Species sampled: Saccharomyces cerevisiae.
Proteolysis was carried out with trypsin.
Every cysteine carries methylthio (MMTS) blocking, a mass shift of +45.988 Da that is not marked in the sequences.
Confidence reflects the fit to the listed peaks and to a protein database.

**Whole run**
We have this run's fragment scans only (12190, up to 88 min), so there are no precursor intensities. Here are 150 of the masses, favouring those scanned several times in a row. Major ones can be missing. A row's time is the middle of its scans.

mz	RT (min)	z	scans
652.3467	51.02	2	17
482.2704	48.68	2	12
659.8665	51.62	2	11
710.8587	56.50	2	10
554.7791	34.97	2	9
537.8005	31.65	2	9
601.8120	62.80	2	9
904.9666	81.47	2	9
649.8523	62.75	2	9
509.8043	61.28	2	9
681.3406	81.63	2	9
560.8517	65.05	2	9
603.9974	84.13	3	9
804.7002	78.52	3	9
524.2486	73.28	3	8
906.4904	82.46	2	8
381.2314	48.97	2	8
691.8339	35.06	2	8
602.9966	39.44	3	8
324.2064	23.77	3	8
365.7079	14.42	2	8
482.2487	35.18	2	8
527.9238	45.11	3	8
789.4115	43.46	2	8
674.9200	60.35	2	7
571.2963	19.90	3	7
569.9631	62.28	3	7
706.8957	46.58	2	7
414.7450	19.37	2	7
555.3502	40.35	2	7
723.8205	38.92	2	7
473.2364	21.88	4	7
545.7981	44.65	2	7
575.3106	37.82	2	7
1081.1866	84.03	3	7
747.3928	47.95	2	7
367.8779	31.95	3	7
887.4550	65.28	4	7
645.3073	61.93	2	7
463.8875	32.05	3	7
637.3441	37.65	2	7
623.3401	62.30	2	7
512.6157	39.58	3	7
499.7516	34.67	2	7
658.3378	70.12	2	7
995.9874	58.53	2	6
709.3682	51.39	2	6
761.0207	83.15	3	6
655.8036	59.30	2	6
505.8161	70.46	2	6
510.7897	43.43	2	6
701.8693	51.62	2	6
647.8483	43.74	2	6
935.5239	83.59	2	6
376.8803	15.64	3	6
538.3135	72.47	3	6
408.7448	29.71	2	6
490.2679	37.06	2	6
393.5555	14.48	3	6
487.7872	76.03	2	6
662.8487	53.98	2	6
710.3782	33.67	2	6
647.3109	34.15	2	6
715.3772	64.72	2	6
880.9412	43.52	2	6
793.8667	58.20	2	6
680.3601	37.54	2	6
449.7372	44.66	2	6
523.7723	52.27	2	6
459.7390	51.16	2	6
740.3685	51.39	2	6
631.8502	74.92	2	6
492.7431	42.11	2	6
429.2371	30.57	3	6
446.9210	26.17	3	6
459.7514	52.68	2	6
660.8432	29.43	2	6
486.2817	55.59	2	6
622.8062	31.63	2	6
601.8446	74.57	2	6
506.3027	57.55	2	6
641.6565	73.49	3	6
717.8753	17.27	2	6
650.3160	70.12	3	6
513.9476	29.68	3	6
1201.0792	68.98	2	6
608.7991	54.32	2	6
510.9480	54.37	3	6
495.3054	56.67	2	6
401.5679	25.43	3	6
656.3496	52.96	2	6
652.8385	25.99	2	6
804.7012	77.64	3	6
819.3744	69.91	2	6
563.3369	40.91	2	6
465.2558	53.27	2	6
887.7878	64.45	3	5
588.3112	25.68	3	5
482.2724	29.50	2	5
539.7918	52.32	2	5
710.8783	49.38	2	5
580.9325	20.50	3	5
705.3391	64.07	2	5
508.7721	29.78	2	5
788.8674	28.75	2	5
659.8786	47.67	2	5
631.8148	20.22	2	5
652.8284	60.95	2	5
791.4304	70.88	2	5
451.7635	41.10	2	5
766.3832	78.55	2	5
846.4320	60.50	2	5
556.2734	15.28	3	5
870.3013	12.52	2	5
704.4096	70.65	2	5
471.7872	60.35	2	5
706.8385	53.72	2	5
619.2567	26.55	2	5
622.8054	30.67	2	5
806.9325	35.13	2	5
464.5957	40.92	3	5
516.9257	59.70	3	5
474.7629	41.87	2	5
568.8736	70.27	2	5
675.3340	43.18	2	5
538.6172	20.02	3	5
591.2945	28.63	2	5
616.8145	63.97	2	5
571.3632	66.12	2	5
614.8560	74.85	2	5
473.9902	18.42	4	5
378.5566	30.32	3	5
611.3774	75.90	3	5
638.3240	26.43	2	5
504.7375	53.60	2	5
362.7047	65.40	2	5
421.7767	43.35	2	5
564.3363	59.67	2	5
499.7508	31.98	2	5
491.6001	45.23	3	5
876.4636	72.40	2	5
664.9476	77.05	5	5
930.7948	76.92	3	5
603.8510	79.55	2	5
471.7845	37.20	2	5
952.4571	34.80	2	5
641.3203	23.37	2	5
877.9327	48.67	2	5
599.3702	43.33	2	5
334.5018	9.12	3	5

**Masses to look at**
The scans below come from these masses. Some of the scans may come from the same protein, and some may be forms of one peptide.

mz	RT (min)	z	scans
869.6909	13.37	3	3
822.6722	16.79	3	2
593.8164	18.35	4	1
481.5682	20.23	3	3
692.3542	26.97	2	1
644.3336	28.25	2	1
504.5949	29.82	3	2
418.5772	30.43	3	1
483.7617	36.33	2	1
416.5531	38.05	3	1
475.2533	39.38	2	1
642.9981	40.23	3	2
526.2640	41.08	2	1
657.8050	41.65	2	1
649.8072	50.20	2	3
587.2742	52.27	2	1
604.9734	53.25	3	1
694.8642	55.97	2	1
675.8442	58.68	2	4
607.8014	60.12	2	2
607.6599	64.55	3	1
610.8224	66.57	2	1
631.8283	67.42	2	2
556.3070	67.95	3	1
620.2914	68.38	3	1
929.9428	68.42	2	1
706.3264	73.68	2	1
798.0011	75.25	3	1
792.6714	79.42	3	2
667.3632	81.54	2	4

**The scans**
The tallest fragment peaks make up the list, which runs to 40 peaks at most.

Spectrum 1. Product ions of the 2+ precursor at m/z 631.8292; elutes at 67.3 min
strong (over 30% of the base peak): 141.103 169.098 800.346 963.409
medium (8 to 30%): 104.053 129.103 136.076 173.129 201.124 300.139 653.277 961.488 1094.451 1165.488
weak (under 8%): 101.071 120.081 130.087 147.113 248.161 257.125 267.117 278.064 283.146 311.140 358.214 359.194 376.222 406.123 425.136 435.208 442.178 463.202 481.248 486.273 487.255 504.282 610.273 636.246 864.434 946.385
Interpretation: SLTPCVLELGGK
Match confidence: high
Assignments: 147.113 [y1], 864.434 [y8], 961.488 [y9], 481.248 [y9^2+], 201.124 [b2], 129.103 [y1-H2O], 130.087 [y1-NH3], 173.129 [a2]

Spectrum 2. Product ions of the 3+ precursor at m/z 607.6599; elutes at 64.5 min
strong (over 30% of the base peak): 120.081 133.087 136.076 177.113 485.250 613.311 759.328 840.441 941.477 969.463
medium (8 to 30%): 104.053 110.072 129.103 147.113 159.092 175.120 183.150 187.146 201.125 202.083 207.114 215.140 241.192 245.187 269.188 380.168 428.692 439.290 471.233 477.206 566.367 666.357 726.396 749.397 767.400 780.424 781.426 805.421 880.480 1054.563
Interpretation: NSHTILTLTNLQYFR
Match confidence: very high
Assignments: 175.120 [y1], 485.250 [y3], 613.311 [y4], 726.396 [y5], 840.441 [y6], 941.477 [y7], 1054.563 [y8], 202.083 [b2], 666.357 [b6], 767.400 [b7], 880.480 [b8], 749.397 [b7-H2O], 187.146 [int TI-CO], 215.140 [int TI], 110.072 [imm H], 120.081 [imm F], 136.076 [imm Y]

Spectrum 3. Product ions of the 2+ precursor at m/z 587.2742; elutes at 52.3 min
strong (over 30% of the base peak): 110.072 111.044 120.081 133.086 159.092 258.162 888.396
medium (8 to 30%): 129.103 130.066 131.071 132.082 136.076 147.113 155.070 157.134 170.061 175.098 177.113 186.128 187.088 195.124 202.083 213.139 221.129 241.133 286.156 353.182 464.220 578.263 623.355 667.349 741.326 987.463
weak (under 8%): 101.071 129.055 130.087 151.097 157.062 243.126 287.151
Interpretation: WVFYNGMEK
Match confidence: very high
Assignments: 147.113 [y1], 464.220 [y4], 578.263 [y5], 741.326 [y6], 888.396 [y7], 987.463 [y8], 286.156 [b2], 129.103 [y1-H2O], 130.087 [y1-NH3], 258.162 [a2], 120.081 [imm F], 136.076 [imm Y], 159.092 [imm W]

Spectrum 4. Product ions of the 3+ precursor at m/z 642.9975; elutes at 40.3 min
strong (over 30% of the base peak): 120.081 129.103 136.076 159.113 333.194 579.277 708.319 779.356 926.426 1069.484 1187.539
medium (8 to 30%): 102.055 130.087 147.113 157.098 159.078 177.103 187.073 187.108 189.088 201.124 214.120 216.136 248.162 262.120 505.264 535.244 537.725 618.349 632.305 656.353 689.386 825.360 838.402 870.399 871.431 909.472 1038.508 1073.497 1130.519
Interpretation: TSGKPIFSAEGYAIQETK
Match confidence: high
Assignments: 147.113 [y1], 248.162 [y2], 505.264 [y4], 618.349 [y5], 689.386 [y6], 909.472 [y8], 1038.508 [y9], 189.088 [b2], 129.103 [y1-H2O], 130.087 [y1-NH3], 102.055 [imm E], 120.081 [imm F], 136.076 [imm Y]

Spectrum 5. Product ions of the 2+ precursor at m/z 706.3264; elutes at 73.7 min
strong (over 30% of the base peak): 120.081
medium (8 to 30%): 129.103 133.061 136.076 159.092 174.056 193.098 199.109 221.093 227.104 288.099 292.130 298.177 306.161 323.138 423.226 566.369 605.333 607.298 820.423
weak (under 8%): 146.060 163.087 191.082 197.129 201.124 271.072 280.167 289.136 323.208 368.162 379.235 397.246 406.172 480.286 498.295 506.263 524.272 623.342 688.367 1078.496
Interpretation: WFLDNEPLCTK
Match confidence: low
Assignments: 607.298 [y5], 1078.496 [y9], 129.103 [y1-H2O], 306.161 [a2], 120.081 [imm F], 159.092 [imm W]

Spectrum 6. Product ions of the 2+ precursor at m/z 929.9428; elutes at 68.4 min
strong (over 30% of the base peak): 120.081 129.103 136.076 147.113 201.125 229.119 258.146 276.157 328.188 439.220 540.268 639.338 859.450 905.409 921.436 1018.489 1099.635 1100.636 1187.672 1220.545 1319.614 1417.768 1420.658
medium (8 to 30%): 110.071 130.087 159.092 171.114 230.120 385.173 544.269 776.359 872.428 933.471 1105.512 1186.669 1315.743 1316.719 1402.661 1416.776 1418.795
Interpretation: DRDFLEEISDVTYEK
Match confidence: very high
Assignments: 147.113 [y1], 276.157 [y2], 439.220 [y3], 540.268 [y4], 639.338 [y5], 872.428 [y14^2+], 776.359 [b6], 905.409 [b7], 1018.489 [b8], 1105.512 [b9], 1220.545 [b10], 1319.614 [b11], 1420.658 [b12], 129.103 [y1-H2O], 130.087 [y1-NH3], 258.146 [y2-H2O], 1402.661 [b12-H2O], 921.436 [precursor-NH3^2+], 201.125 [int IS], 120.081 [imm F], 136.076 [imm Y]

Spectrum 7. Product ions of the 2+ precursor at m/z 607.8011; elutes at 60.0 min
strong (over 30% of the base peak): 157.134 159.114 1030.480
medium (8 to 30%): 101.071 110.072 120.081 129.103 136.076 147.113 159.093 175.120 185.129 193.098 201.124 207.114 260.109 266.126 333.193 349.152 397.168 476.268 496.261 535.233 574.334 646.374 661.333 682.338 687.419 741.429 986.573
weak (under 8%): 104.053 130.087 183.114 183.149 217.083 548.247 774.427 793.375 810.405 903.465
Interpretation: AIGYQWYWK
Match confidence: very high
Assignments: 147.113 [y1], 333.193 [y2], 496.261 [y3], 682.338 [y4], 1030.480 [y7], 185.129 [b2], 129.103 [y1-H2O], 130.087 [y1-NH3], 793.375 [y5-NH3], 157.134 [a2], 349.152 [int GYQ], 535.233 [int GYQW], 101.071 [imm Q], 136.076 [imm Y], 159.093 [imm W]

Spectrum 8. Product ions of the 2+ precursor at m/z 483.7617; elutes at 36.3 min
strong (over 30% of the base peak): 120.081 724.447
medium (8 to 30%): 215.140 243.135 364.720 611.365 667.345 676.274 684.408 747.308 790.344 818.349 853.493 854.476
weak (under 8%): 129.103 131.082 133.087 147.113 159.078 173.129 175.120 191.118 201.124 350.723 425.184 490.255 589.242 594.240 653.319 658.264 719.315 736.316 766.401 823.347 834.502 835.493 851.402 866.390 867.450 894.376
Interpretation: VTLYLDDK
Match confidence: high
Assignments: 147.113 [y1], 490.255 [y4], 653.319 [y5], 766.401 [y6], 867.450 [y7], 201.124 [b2], 129.103 [y1-H2O], 173.129 [a2]

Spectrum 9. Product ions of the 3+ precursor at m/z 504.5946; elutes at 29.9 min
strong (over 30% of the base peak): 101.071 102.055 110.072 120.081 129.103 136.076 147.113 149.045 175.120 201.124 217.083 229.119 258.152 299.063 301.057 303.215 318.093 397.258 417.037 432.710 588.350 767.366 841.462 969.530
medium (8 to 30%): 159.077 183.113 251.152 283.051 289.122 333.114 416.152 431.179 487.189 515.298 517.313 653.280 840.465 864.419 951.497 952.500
Interpretation: LDSDIQDQSIHLK
Match confidence: high
Assignments: 147.113 [y1], 397.258 [y3], 840.465 [y7], 229.119 [b2], 431.179 [b4], 129.103 [y1-H2O], 951.497 [y8-NH3], 201.124 [a2], 318.093 [int DSD], 101.071 [imm Q], 110.072 [imm H], 952.500 [y8-NH3 isotope]

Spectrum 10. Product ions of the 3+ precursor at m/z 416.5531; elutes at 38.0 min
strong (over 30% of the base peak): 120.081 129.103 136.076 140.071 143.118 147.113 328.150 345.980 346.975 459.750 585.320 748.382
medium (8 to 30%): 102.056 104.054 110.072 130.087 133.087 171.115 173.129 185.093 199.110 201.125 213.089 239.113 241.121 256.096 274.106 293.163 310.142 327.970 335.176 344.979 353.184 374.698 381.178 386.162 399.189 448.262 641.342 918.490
Interpretation: ETVGLYHLGMK
Match confidence: very high
Assignments: 147.113 [y1], 335.176 [y3], 448.262 [y4], 585.320 [y5], 293.163 [y5^2+], 748.382 [y6], 374.698 [y6^2+], 918.490 [y8], 459.750 [y8^2+], 129.103 [y1-H2O], 130.087 [y1-NH3], 213.089 [b2-H2O], 102.056 [a1], 104.054 [imm M], 110.072 [imm H], 136.076 [imm Y]

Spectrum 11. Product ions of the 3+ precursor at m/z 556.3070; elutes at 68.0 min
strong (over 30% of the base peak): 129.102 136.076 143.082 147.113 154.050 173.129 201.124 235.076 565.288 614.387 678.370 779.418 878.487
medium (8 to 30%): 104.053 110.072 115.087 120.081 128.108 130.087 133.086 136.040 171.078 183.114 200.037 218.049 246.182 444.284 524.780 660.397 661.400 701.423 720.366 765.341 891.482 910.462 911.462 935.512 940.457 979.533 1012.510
Interpretation: AADVIHDFAIPSLGIK
Match confidence: moderate
Assignments: 147.113 [y1], 614.387 [y6], 143.082 [b2], 940.457 [b9], 129.102 [y1-H2O], 130.087 [y1-NH3], 115.087 [a2], 110.072 [imm H], 120.081 [imm F]

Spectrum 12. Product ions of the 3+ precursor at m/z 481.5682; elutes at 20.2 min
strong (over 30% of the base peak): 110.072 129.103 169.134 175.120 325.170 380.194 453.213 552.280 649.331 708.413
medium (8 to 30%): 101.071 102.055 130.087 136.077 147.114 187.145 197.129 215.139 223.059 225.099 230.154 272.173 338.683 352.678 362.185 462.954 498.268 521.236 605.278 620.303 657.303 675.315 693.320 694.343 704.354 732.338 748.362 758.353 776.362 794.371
Interpretation: EIHPDTTPVYDR
Match confidence: very high
Assignments: 175.120 [y1], 453.213 [y3], 552.280 [y4], 649.331 [y5], 325.170 [y5^2+], 380.194 [b3], 693.320 [b6], 794.371 [b7], 362.185 [b3-H2O], 675.315 [b6-H2O], 776.362 [b7-H2O], 102.055 [a1], 215.139 [a2], 169.134 [int PV-CO], 197.129 [int PV], 110.072 [imm H], 136.077 [imm Y]

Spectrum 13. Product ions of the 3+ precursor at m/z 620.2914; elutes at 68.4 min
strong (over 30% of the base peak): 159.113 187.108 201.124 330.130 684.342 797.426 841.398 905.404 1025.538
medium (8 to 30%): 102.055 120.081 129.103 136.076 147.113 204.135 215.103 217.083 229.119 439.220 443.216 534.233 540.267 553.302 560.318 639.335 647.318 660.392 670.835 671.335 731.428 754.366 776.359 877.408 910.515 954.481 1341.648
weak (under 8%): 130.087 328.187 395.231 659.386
The same neutral mass as scan 6, at another charge and at about the same time. Recurring here: scan 6's b6, b7, y1, y3, y4 and y5.
Interpretation: DRDFLEEISDVTYEK
Match confidence: high
Assignments: 147.113 [y1], 439.220 [y3], 540.267 [y4], 639.335 [y5], 754.366 [y6], 841.398 [y7], 954.481 [y8], 534.233 [b4], 647.318 [b5], 776.359 [b6], 905.404 [b7], 129.103 [y1-H2O], 130.087 [y1-NH3], 877.408 [a7], 102.055 [imm E], 120.081 [imm F], 136.076 [imm Y]
Likely co-fragmented peptide: DVDILMGTFTK/2 at m/z 620.32, with 215.103 [b2], 330.130 [b3], 395.231 [y3], 443.216 [b4], 553.302 [y5], 684.342 [y6], 797.426 [y7], 910.515 [y8], 1025.538 [y9]

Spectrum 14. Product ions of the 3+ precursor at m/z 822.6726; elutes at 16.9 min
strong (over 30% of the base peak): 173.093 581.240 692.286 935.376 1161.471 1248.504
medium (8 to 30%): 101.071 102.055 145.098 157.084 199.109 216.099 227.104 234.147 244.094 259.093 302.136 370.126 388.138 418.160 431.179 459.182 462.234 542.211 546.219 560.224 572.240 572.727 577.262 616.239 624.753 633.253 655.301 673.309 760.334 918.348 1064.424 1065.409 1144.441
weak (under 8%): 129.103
Interpretation: TAEEELSSGGEQSPENEDDNNSK
Match confidence: very high
Assignments: 234.147 [y2], 462.234 [y4], 577.262 [y5], 692.286 [y6], 935.376 [y8], 1064.424 [y9], 1161.471 [y10], 581.240 [y10^2+], 1248.504 [y11], 624.753 [y11^2+], 173.093 [b2], 302.136 [b3], 431.179 [b4], 560.224 [b5], 673.309 [b6], 760.334 [b7], 129.103 [y1-H2O], 918.348 [y8-NH3], 459.182 [y8-H2O^2+], 1144.441 [y10-NH3], 572.727 [y10-NH3^2+], 616.239 [y11-NH3^2+], 542.211 [b5-H2O], 655.301 [b6-H2O], 145.098 [a2], 199.109 [int PE-CO], 216.099 [int QS], 227.104 [int PE], 244.094 [int EN], 259.093 [int EE], 370.126 [int EEE-H2O], 388.138 [int EEE], 101.071 [imm Q], 102.055 [imm E]

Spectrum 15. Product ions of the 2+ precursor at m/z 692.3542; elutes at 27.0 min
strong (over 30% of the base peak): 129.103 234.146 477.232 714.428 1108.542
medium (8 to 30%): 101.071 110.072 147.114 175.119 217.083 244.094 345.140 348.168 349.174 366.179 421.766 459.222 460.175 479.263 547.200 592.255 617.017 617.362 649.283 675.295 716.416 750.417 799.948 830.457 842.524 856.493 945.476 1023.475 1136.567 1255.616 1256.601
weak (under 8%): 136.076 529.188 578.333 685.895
Interpretation: KFYDNSNLINR
Match confidence: high
Assignments: 175.119 [y1], 716.416 [y6], 830.457 [y7], 945.476 [y8], 1108.542 [y9], 1255.616 [y10], 136.076 [imm Y]

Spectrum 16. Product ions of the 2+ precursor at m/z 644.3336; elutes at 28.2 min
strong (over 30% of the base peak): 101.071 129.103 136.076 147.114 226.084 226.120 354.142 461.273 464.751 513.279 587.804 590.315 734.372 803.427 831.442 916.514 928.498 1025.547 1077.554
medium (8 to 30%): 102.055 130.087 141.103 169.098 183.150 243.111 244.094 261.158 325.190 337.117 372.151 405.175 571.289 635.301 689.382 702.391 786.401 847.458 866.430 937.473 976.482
Interpretation: ENQINVESLNK
Match confidence: very high
Assignments: 147.114 [y1], 261.158 [y2], 461.273 [y4], 590.315 [y5], 689.382 [y6], 803.427 [y7], 916.514 [y8], 244.094 [b2], 372.151 [b3], 129.103 [y1-H2O], 130.087 [y1-NH3], 786.401 [y7-NH3], 571.289 [y10-NH3^2+], 226.084 [b2-H2O], 354.142 [b3-H2O], 102.055 [a1], 101.071 [imm Q]

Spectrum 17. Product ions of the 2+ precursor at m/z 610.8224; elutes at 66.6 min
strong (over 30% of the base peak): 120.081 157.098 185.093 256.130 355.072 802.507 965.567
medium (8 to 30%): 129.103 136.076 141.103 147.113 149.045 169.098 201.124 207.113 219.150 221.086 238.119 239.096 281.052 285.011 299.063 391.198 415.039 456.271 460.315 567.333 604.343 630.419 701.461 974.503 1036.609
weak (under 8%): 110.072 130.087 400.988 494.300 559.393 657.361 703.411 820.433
Interpretation: VFGPYYFISK
Match confidence: high
Assignments: 147.113 [y1], 494.300 [y4], 657.361 [y5], 820.433 [y6], 974.503 [y8], 129.103 [y1-H2O], 130.087 [y1-NH3], 219.150 [a2], 120.081 [imm F], 136.076 [imm Y]

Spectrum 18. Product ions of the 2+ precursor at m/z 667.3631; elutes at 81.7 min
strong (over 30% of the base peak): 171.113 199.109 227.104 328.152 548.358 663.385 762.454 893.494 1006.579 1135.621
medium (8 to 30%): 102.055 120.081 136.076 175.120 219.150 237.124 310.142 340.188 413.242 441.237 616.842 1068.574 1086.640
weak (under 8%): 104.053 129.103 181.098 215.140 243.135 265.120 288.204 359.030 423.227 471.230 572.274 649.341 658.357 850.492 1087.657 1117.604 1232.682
Interpretation: TPELMVDFIIR
Match confidence: very high
Assignments: 175.120 [y1], 288.204 [y2], 548.358 [y4], 663.385 [y5], 762.454 [y6], 893.494 [y7], 1006.579 [y8], 1135.621 [y9], 1232.682 [y10], 616.842 [y10^2+], 199.109 [b2], 328.152 [b3], 441.237 [b4], 572.274 [b5], 1117.604 [y9-H2O], 181.098 [b2-H2O], 310.142 [b3-H2O], 423.227 [b4-H2O], 171.113 [a2], 413.242 [a4], 658.357 [precursor-H2O^2+], 215.140 [int EL-CO], 227.104 [int PE], 243.135 [int EL], 340.188 [int PEL], 471.230 [int PELM], 102.055 [imm E], 104.053 [imm M], 120.081 [imm F]

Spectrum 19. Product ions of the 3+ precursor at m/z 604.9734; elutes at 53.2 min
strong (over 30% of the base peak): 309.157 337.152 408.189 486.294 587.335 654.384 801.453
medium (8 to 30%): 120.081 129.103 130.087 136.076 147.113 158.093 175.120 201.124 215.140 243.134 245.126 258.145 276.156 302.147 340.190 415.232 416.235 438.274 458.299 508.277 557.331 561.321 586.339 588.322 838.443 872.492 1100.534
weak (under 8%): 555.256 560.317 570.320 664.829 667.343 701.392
Interpretation: IEELDLDFHNEPTLK
Match confidence: very high
Assignments: 147.113 [y1], 458.299 [y4], 838.443 [y7], 1100.534 [y9], 664.829 [y11^2+], 243.134 [b2], 129.103 [y1-H2O], 130.087 [y1-NH3], 570.320 [y5-NH3], 215.140 [a2], 120.081 [imm F]

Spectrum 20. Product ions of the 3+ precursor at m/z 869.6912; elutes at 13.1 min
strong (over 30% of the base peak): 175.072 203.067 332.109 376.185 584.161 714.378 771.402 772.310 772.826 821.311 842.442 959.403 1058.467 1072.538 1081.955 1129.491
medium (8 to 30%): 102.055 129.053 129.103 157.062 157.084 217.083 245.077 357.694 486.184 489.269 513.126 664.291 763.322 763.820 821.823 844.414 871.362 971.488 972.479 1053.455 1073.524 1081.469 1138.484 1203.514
Interpretation: SDENGDDNDSKNDETEAGPQLGGDK
Match confidence: high
Assignments: 376.185 [y4], 489.269 [y5], 714.378 [y7], 357.694 [y7^2+], 771.402 [y8], 842.442 [y9], 971.488 [y10], 1072.538 [y11], 1081.469 [y21^2+], 1138.484 [y22^2+], 203.067 [b2], 332.109 [b3], 129.103 [y1-H2O], 1129.491 [y22-H2O^2+], 175.072 [a2], 217.083 [int DE-CO], 245.077 [int DE], 102.055 [imm E]

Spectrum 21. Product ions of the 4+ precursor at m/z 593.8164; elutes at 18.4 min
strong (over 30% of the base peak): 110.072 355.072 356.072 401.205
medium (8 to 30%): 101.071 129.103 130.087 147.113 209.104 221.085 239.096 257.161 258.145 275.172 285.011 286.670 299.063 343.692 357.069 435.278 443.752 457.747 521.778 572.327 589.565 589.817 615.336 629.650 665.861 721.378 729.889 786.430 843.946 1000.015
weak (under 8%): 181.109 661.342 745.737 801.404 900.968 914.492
Interpretation: HALLHNDIQTSNNSRPSLVQK
Match confidence: very high
Assignments: 147.113 [y1], 275.172 [y2], 615.336 [y11^2+], 665.861 [y12^2+], 729.889 [y13^2+], 786.430 [y14^2+], 843.946 [y15^2+], 900.968 [y16^2+], 745.737 [y20^3+], 209.104 [b2], 435.278 [b4], 572.327 [b5], 286.670 [b5^2+], 343.692 [b6^2+], 801.404 [b7], 401.205 [b7^2+], 914.492 [b8], 457.747 [b8^2+], 521.778 [b9^2+], 1000.015 [b18^2+], 129.103 [y1-H2O], 130.087 [y1-NH3], 257.161 [y2-H2O], 258.145 [y2-NH3], 721.378 [y13-NH3^2+], 181.109 [a2], 589.565 [precursor-NH3^4+], 101.071 [imm Q], 110.072 [imm H], 589.817 [precursor-NH3^4+ isotope]

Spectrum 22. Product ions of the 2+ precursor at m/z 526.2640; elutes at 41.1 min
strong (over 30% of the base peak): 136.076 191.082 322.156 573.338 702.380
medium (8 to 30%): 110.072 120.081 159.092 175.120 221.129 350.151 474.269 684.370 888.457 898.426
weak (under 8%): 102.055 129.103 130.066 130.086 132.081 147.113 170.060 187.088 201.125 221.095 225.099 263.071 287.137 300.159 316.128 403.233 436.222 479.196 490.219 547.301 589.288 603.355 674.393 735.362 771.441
Interpretation: YWEVAVER
Match confidence: very high
Assignments: 175.120 [y1], 403.233 [y3], 474.269 [y4], 573.338 [y5], 702.380 [y6], 888.457 [y7], 350.151 [b2], 479.196 [b3], 287.137 [y2-NH3], 684.370 [y6-H2O], 436.222 [y7-NH3^2+], 322.156 [a2], 300.159 [int EVA], 316.128 [int WE], 102.055 [imm E], 136.076 [imm Y], 159.092 [imm W]

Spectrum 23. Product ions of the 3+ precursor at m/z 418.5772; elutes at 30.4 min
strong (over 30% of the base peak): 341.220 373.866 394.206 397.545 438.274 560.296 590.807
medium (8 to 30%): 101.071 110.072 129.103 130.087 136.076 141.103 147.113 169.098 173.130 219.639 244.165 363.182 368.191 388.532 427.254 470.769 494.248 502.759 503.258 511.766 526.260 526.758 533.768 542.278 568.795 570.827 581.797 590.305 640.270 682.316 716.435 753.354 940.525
Interpretation: LSISHAIAQSVK
Match confidence: high
Assignments: 147.113 [y1], 716.435 [y7], 427.254 [y8^2+], 940.525 [y9], 470.769 [y9^2+], 570.827 [y11^2+], 129.103 [y1-H2O], 130.087 [y1-NH3], 173.130 [a2], 101.071 [imm Q], 110.072 [imm H]

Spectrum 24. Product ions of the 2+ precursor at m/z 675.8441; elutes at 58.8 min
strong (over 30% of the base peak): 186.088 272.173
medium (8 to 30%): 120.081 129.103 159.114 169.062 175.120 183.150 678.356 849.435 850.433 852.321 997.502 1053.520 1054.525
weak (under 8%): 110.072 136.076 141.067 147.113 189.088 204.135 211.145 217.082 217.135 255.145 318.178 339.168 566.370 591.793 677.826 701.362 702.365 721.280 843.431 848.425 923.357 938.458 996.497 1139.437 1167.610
Interpretation: ANLGFFQSVDPR
Match confidence: high
Assignments: 175.120 [y1], 272.173 [y2], 701.362 [y6], 848.425 [y7], 186.088 [b2], 255.145 [y2-NH3], 169.062 [b2-NH3], 339.168 [b4-NH3], 120.081 [imm F]

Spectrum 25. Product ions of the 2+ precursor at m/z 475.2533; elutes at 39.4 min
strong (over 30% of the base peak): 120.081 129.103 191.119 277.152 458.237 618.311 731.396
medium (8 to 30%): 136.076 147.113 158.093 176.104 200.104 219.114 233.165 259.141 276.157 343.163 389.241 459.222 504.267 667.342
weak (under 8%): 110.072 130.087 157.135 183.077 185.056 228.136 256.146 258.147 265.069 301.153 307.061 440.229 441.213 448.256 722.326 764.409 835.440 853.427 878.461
Interpretation: AFLNDIEK
Match confidence: very high
Assignments: 147.113 [y1], 276.157 [y2], 389.241 [y3], 504.267 [y4], 618.311 [y5], 731.396 [y6], 878.461 [y7], 219.114 [b2], 129.103 [y1-H2O], 130.087 [y1-NH3], 258.147 [y2-H2O], 191.119 [a2], 228.136 [int LN], 343.163 [int LND], 120.081 [imm F]

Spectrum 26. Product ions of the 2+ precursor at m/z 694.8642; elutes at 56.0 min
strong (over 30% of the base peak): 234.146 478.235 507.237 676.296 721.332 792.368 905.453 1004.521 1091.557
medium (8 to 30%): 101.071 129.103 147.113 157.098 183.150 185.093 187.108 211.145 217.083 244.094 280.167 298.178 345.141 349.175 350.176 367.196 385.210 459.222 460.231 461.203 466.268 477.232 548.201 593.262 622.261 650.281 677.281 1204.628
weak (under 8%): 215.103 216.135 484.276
Interpretation: SPLSVLAVDGGMSR
Match confidence: very high
Assignments: 507.237 [y5], 622.261 [y6], 721.332 [y7], 792.368 [y8], 905.453 [y9], 1004.521 [y10], 1091.557 [y11], 1204.628 [y12], 185.093 [b2], 298.178 [b3], 385.210 [b4], 484.276 [b5], 280.167 [b3-H2O], 367.196 [b4-H2O], 466.268 [b5-H2O], 157.098 [a2], 183.150 [int PL-CO], 187.108 [int SV], 211.145 [int PL], 215.103 [int VD]

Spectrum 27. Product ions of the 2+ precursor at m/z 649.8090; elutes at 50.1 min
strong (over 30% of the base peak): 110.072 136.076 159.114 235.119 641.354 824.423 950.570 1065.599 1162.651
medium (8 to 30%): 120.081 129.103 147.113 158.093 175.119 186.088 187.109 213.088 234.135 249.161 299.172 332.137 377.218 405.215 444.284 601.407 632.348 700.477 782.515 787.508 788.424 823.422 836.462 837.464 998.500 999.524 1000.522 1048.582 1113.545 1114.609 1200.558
Interpretation: VSDSSPPFMFGK
Match confidence: high
Assignments: 147.113 [y1], 823.422 [y7], 187.109 [b2], 129.103 [y1-H2O], 159.114 [a2], 120.081 [imm F]

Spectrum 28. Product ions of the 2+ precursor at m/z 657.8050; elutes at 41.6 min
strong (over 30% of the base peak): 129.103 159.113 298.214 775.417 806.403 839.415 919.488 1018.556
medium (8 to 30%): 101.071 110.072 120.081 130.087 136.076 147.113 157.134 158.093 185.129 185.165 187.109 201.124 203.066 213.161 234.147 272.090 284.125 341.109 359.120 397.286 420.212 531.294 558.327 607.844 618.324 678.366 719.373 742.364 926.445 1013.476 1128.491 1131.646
Against scan 27, this peptide measures about 15.99 Da heavier. Shared peaks include scan 27's b2 and y1. Shifted by that mass: that scan's y7 to 839.415.
Interpretation: VSDSSPPFM[Oxidation]FGK
Match confidence: very high
Assignments: 147.113 [y1], 742.364 [y6], 839.415 [y7], 420.212 [y7^2+], 926.445 [y8], 1013.476 [y9], 1128.491 [y10], 187.109 [b2], 129.103 [y1-H2O], 130.087 [y1-NH3], 678.366 [y6-CH4SO], 775.417 [y7-CH4SO], 284.125 [b3-H2O], 159.113 [a2], 120.081 [imm F]

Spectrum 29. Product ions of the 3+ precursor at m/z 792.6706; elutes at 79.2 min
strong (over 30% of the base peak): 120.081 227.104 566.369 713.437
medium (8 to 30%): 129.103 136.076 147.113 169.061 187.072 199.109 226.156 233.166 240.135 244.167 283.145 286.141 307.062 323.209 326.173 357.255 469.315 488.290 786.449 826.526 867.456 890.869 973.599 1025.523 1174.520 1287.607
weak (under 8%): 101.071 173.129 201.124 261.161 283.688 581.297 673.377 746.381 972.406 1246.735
Interpretation: EGVFYGACSELCGTGHANMPIK
Match confidence: high
Assignments: 147.113 [y1], 357.255 [y3], 488.290 [y4], 673.377 [y6], 867.456 [y8], 1025.523 [y10], 1174.520 [y11], 1287.607 [y12], 890.869 [y17^2+], 972.406 [y18^2+], 187.072 [b2], 286.141 [b3], 129.103 [y1-H2O], 169.061 [b2-H2O], 120.081 [imm F], 136.076 [imm Y]

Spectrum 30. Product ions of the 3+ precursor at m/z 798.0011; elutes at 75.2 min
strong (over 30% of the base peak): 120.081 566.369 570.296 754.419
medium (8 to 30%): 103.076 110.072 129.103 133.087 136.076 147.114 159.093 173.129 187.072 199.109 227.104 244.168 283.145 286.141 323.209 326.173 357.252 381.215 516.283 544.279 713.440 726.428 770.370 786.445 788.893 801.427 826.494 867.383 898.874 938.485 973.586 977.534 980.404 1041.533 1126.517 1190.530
Relative to scan 29, this peptide measures about 15.99 Da heavier. Shared peaks include that scan's b2, b3, y1 and y3. Moved by the same mass, divided by the ion's charge: scan 29's y17^2+ to 898.874, y18^2+ to 980.404.
Interpretation: EGVFYGACSELCGTGHANM[Oxidation]PIK
Match confidence: high
Assignments: 147.114 [y1], 357.252 [y3], 898.874 [y17^2+], 980.404 [y18^2+], 187.072 [b2], 286.141 [b3], 129.103 [y1-H2O], 1126.517 [y11-CH4SO], 110.072 [imm H], 120.081 [imm F], 136.076 [imm Y]

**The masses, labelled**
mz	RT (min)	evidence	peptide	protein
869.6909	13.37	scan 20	SDENGDDNDSKNDETEAGPQLGGDK	MIA40
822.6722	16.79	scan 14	TAEEELSSGGEQSPENEDDNNSK	MIA40
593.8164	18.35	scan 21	HALLHNDIQTSNNSRPSLVQK	RMD1
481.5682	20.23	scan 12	EIHPDTTPVYDR	NEO1
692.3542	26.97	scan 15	KFYDNSNLINR	CCC1
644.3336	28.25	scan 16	ENQINVESLNK	SEC5
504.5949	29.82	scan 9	LDSDIQDQSIHLK	SEC5
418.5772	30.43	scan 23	LSISHAIAQSVK	RMD1
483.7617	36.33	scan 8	VTLYLDDK	AIM23
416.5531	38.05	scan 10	ETVGLYHLGMK	FMP10
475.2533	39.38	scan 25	AFLNDIEK	RMD1
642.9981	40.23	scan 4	TSGKPIFSAEGYAIQETK	GUT1
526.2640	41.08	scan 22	YWEVAVER	GUT1
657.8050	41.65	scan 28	VSDSSPPFM[Oxidation]FGK	HFD1
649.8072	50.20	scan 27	VSDSSPPFMFGK	HFD1
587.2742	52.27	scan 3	WVFYNGMEK	GUT1
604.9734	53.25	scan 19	IEELDLDFHNEPTLK	GUT1
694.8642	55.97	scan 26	SPLSVLAVDGGMSR	GUT1
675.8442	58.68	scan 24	ANLGFFQSVDPR	CCC1
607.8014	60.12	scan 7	AIGYQWYWK	COX2
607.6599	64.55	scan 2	NSHTILTLTNLQYFR	SEC5
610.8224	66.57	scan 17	VFGPYYFISK	ERG27
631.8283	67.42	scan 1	SLTPCVLELGGK	HFD1
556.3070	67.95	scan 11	AADVIHDFAIPSLGIK (uncertain)	COX2, if the peptide is right
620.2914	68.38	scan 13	DRDFLEEISDVTYEK	GUT1
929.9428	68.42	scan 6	DRDFLEEISDVTYEK	GUT1
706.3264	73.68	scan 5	WFLDNEPLCTK (uncertain)	GUT1, if the peptide is right
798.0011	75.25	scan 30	EGVFYGACSELCGTGHANM[Oxidation]PIK	COX2
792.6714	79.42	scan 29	EGVFYGACSELCGTGHANMPIK	COX2
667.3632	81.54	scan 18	TPELMVDFIIR	CCC1

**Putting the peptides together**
- Scans 1, 27 and 28: 2 peptides of Fatty aldehyde dehydrogenase HFD1 (HFD1, Q04458). These scans cover residues 110-121 and 229-240 of its 532 residues.
- Scans 2, 9 and 16: 3 peptides of Exocyst complex component SEC5 (SEC5, P89102). These scans cover residues 136-148, 187-197 and 761-775 of its 971 residues.
- Scans 3, 4, 6, 13, 19, 22 and 26: 6 peptides of Glycerol kinase (GUT1, P32190). These scans cover residues 111-128, 132-146, 559-587, 644-652 and 682-689 of its 709 residues. Scan 5 may belong here too.
- Scans 7, 29 and 30: 2 peptides of Cytochrome c oxidase subunit 2 (COX2, P00410). These scans cover residues 119-127 and 214-235 of its 251 residues. Scan 11 may belong here too.
- Scans 14 and 20: 2 peptides of Mitochondrial intermembrane space import and assembly protein 40 (MIA40, P36046). These scans cover residues 82-129 of its 403 residues.
- Scans 15, 18 and 24: 3 peptides of Protein CCC1 (CCC1, P47818). These scans cover residues 88-99, 171-181 and 209-219 of its 322 residues.
- Scans 21, 23 and 25: 3 peptides of Sporulation protein RMD1 (RMD1, Q03441). These scans cover residues 12-32, 225-232 and 277-288 of its 430 residues.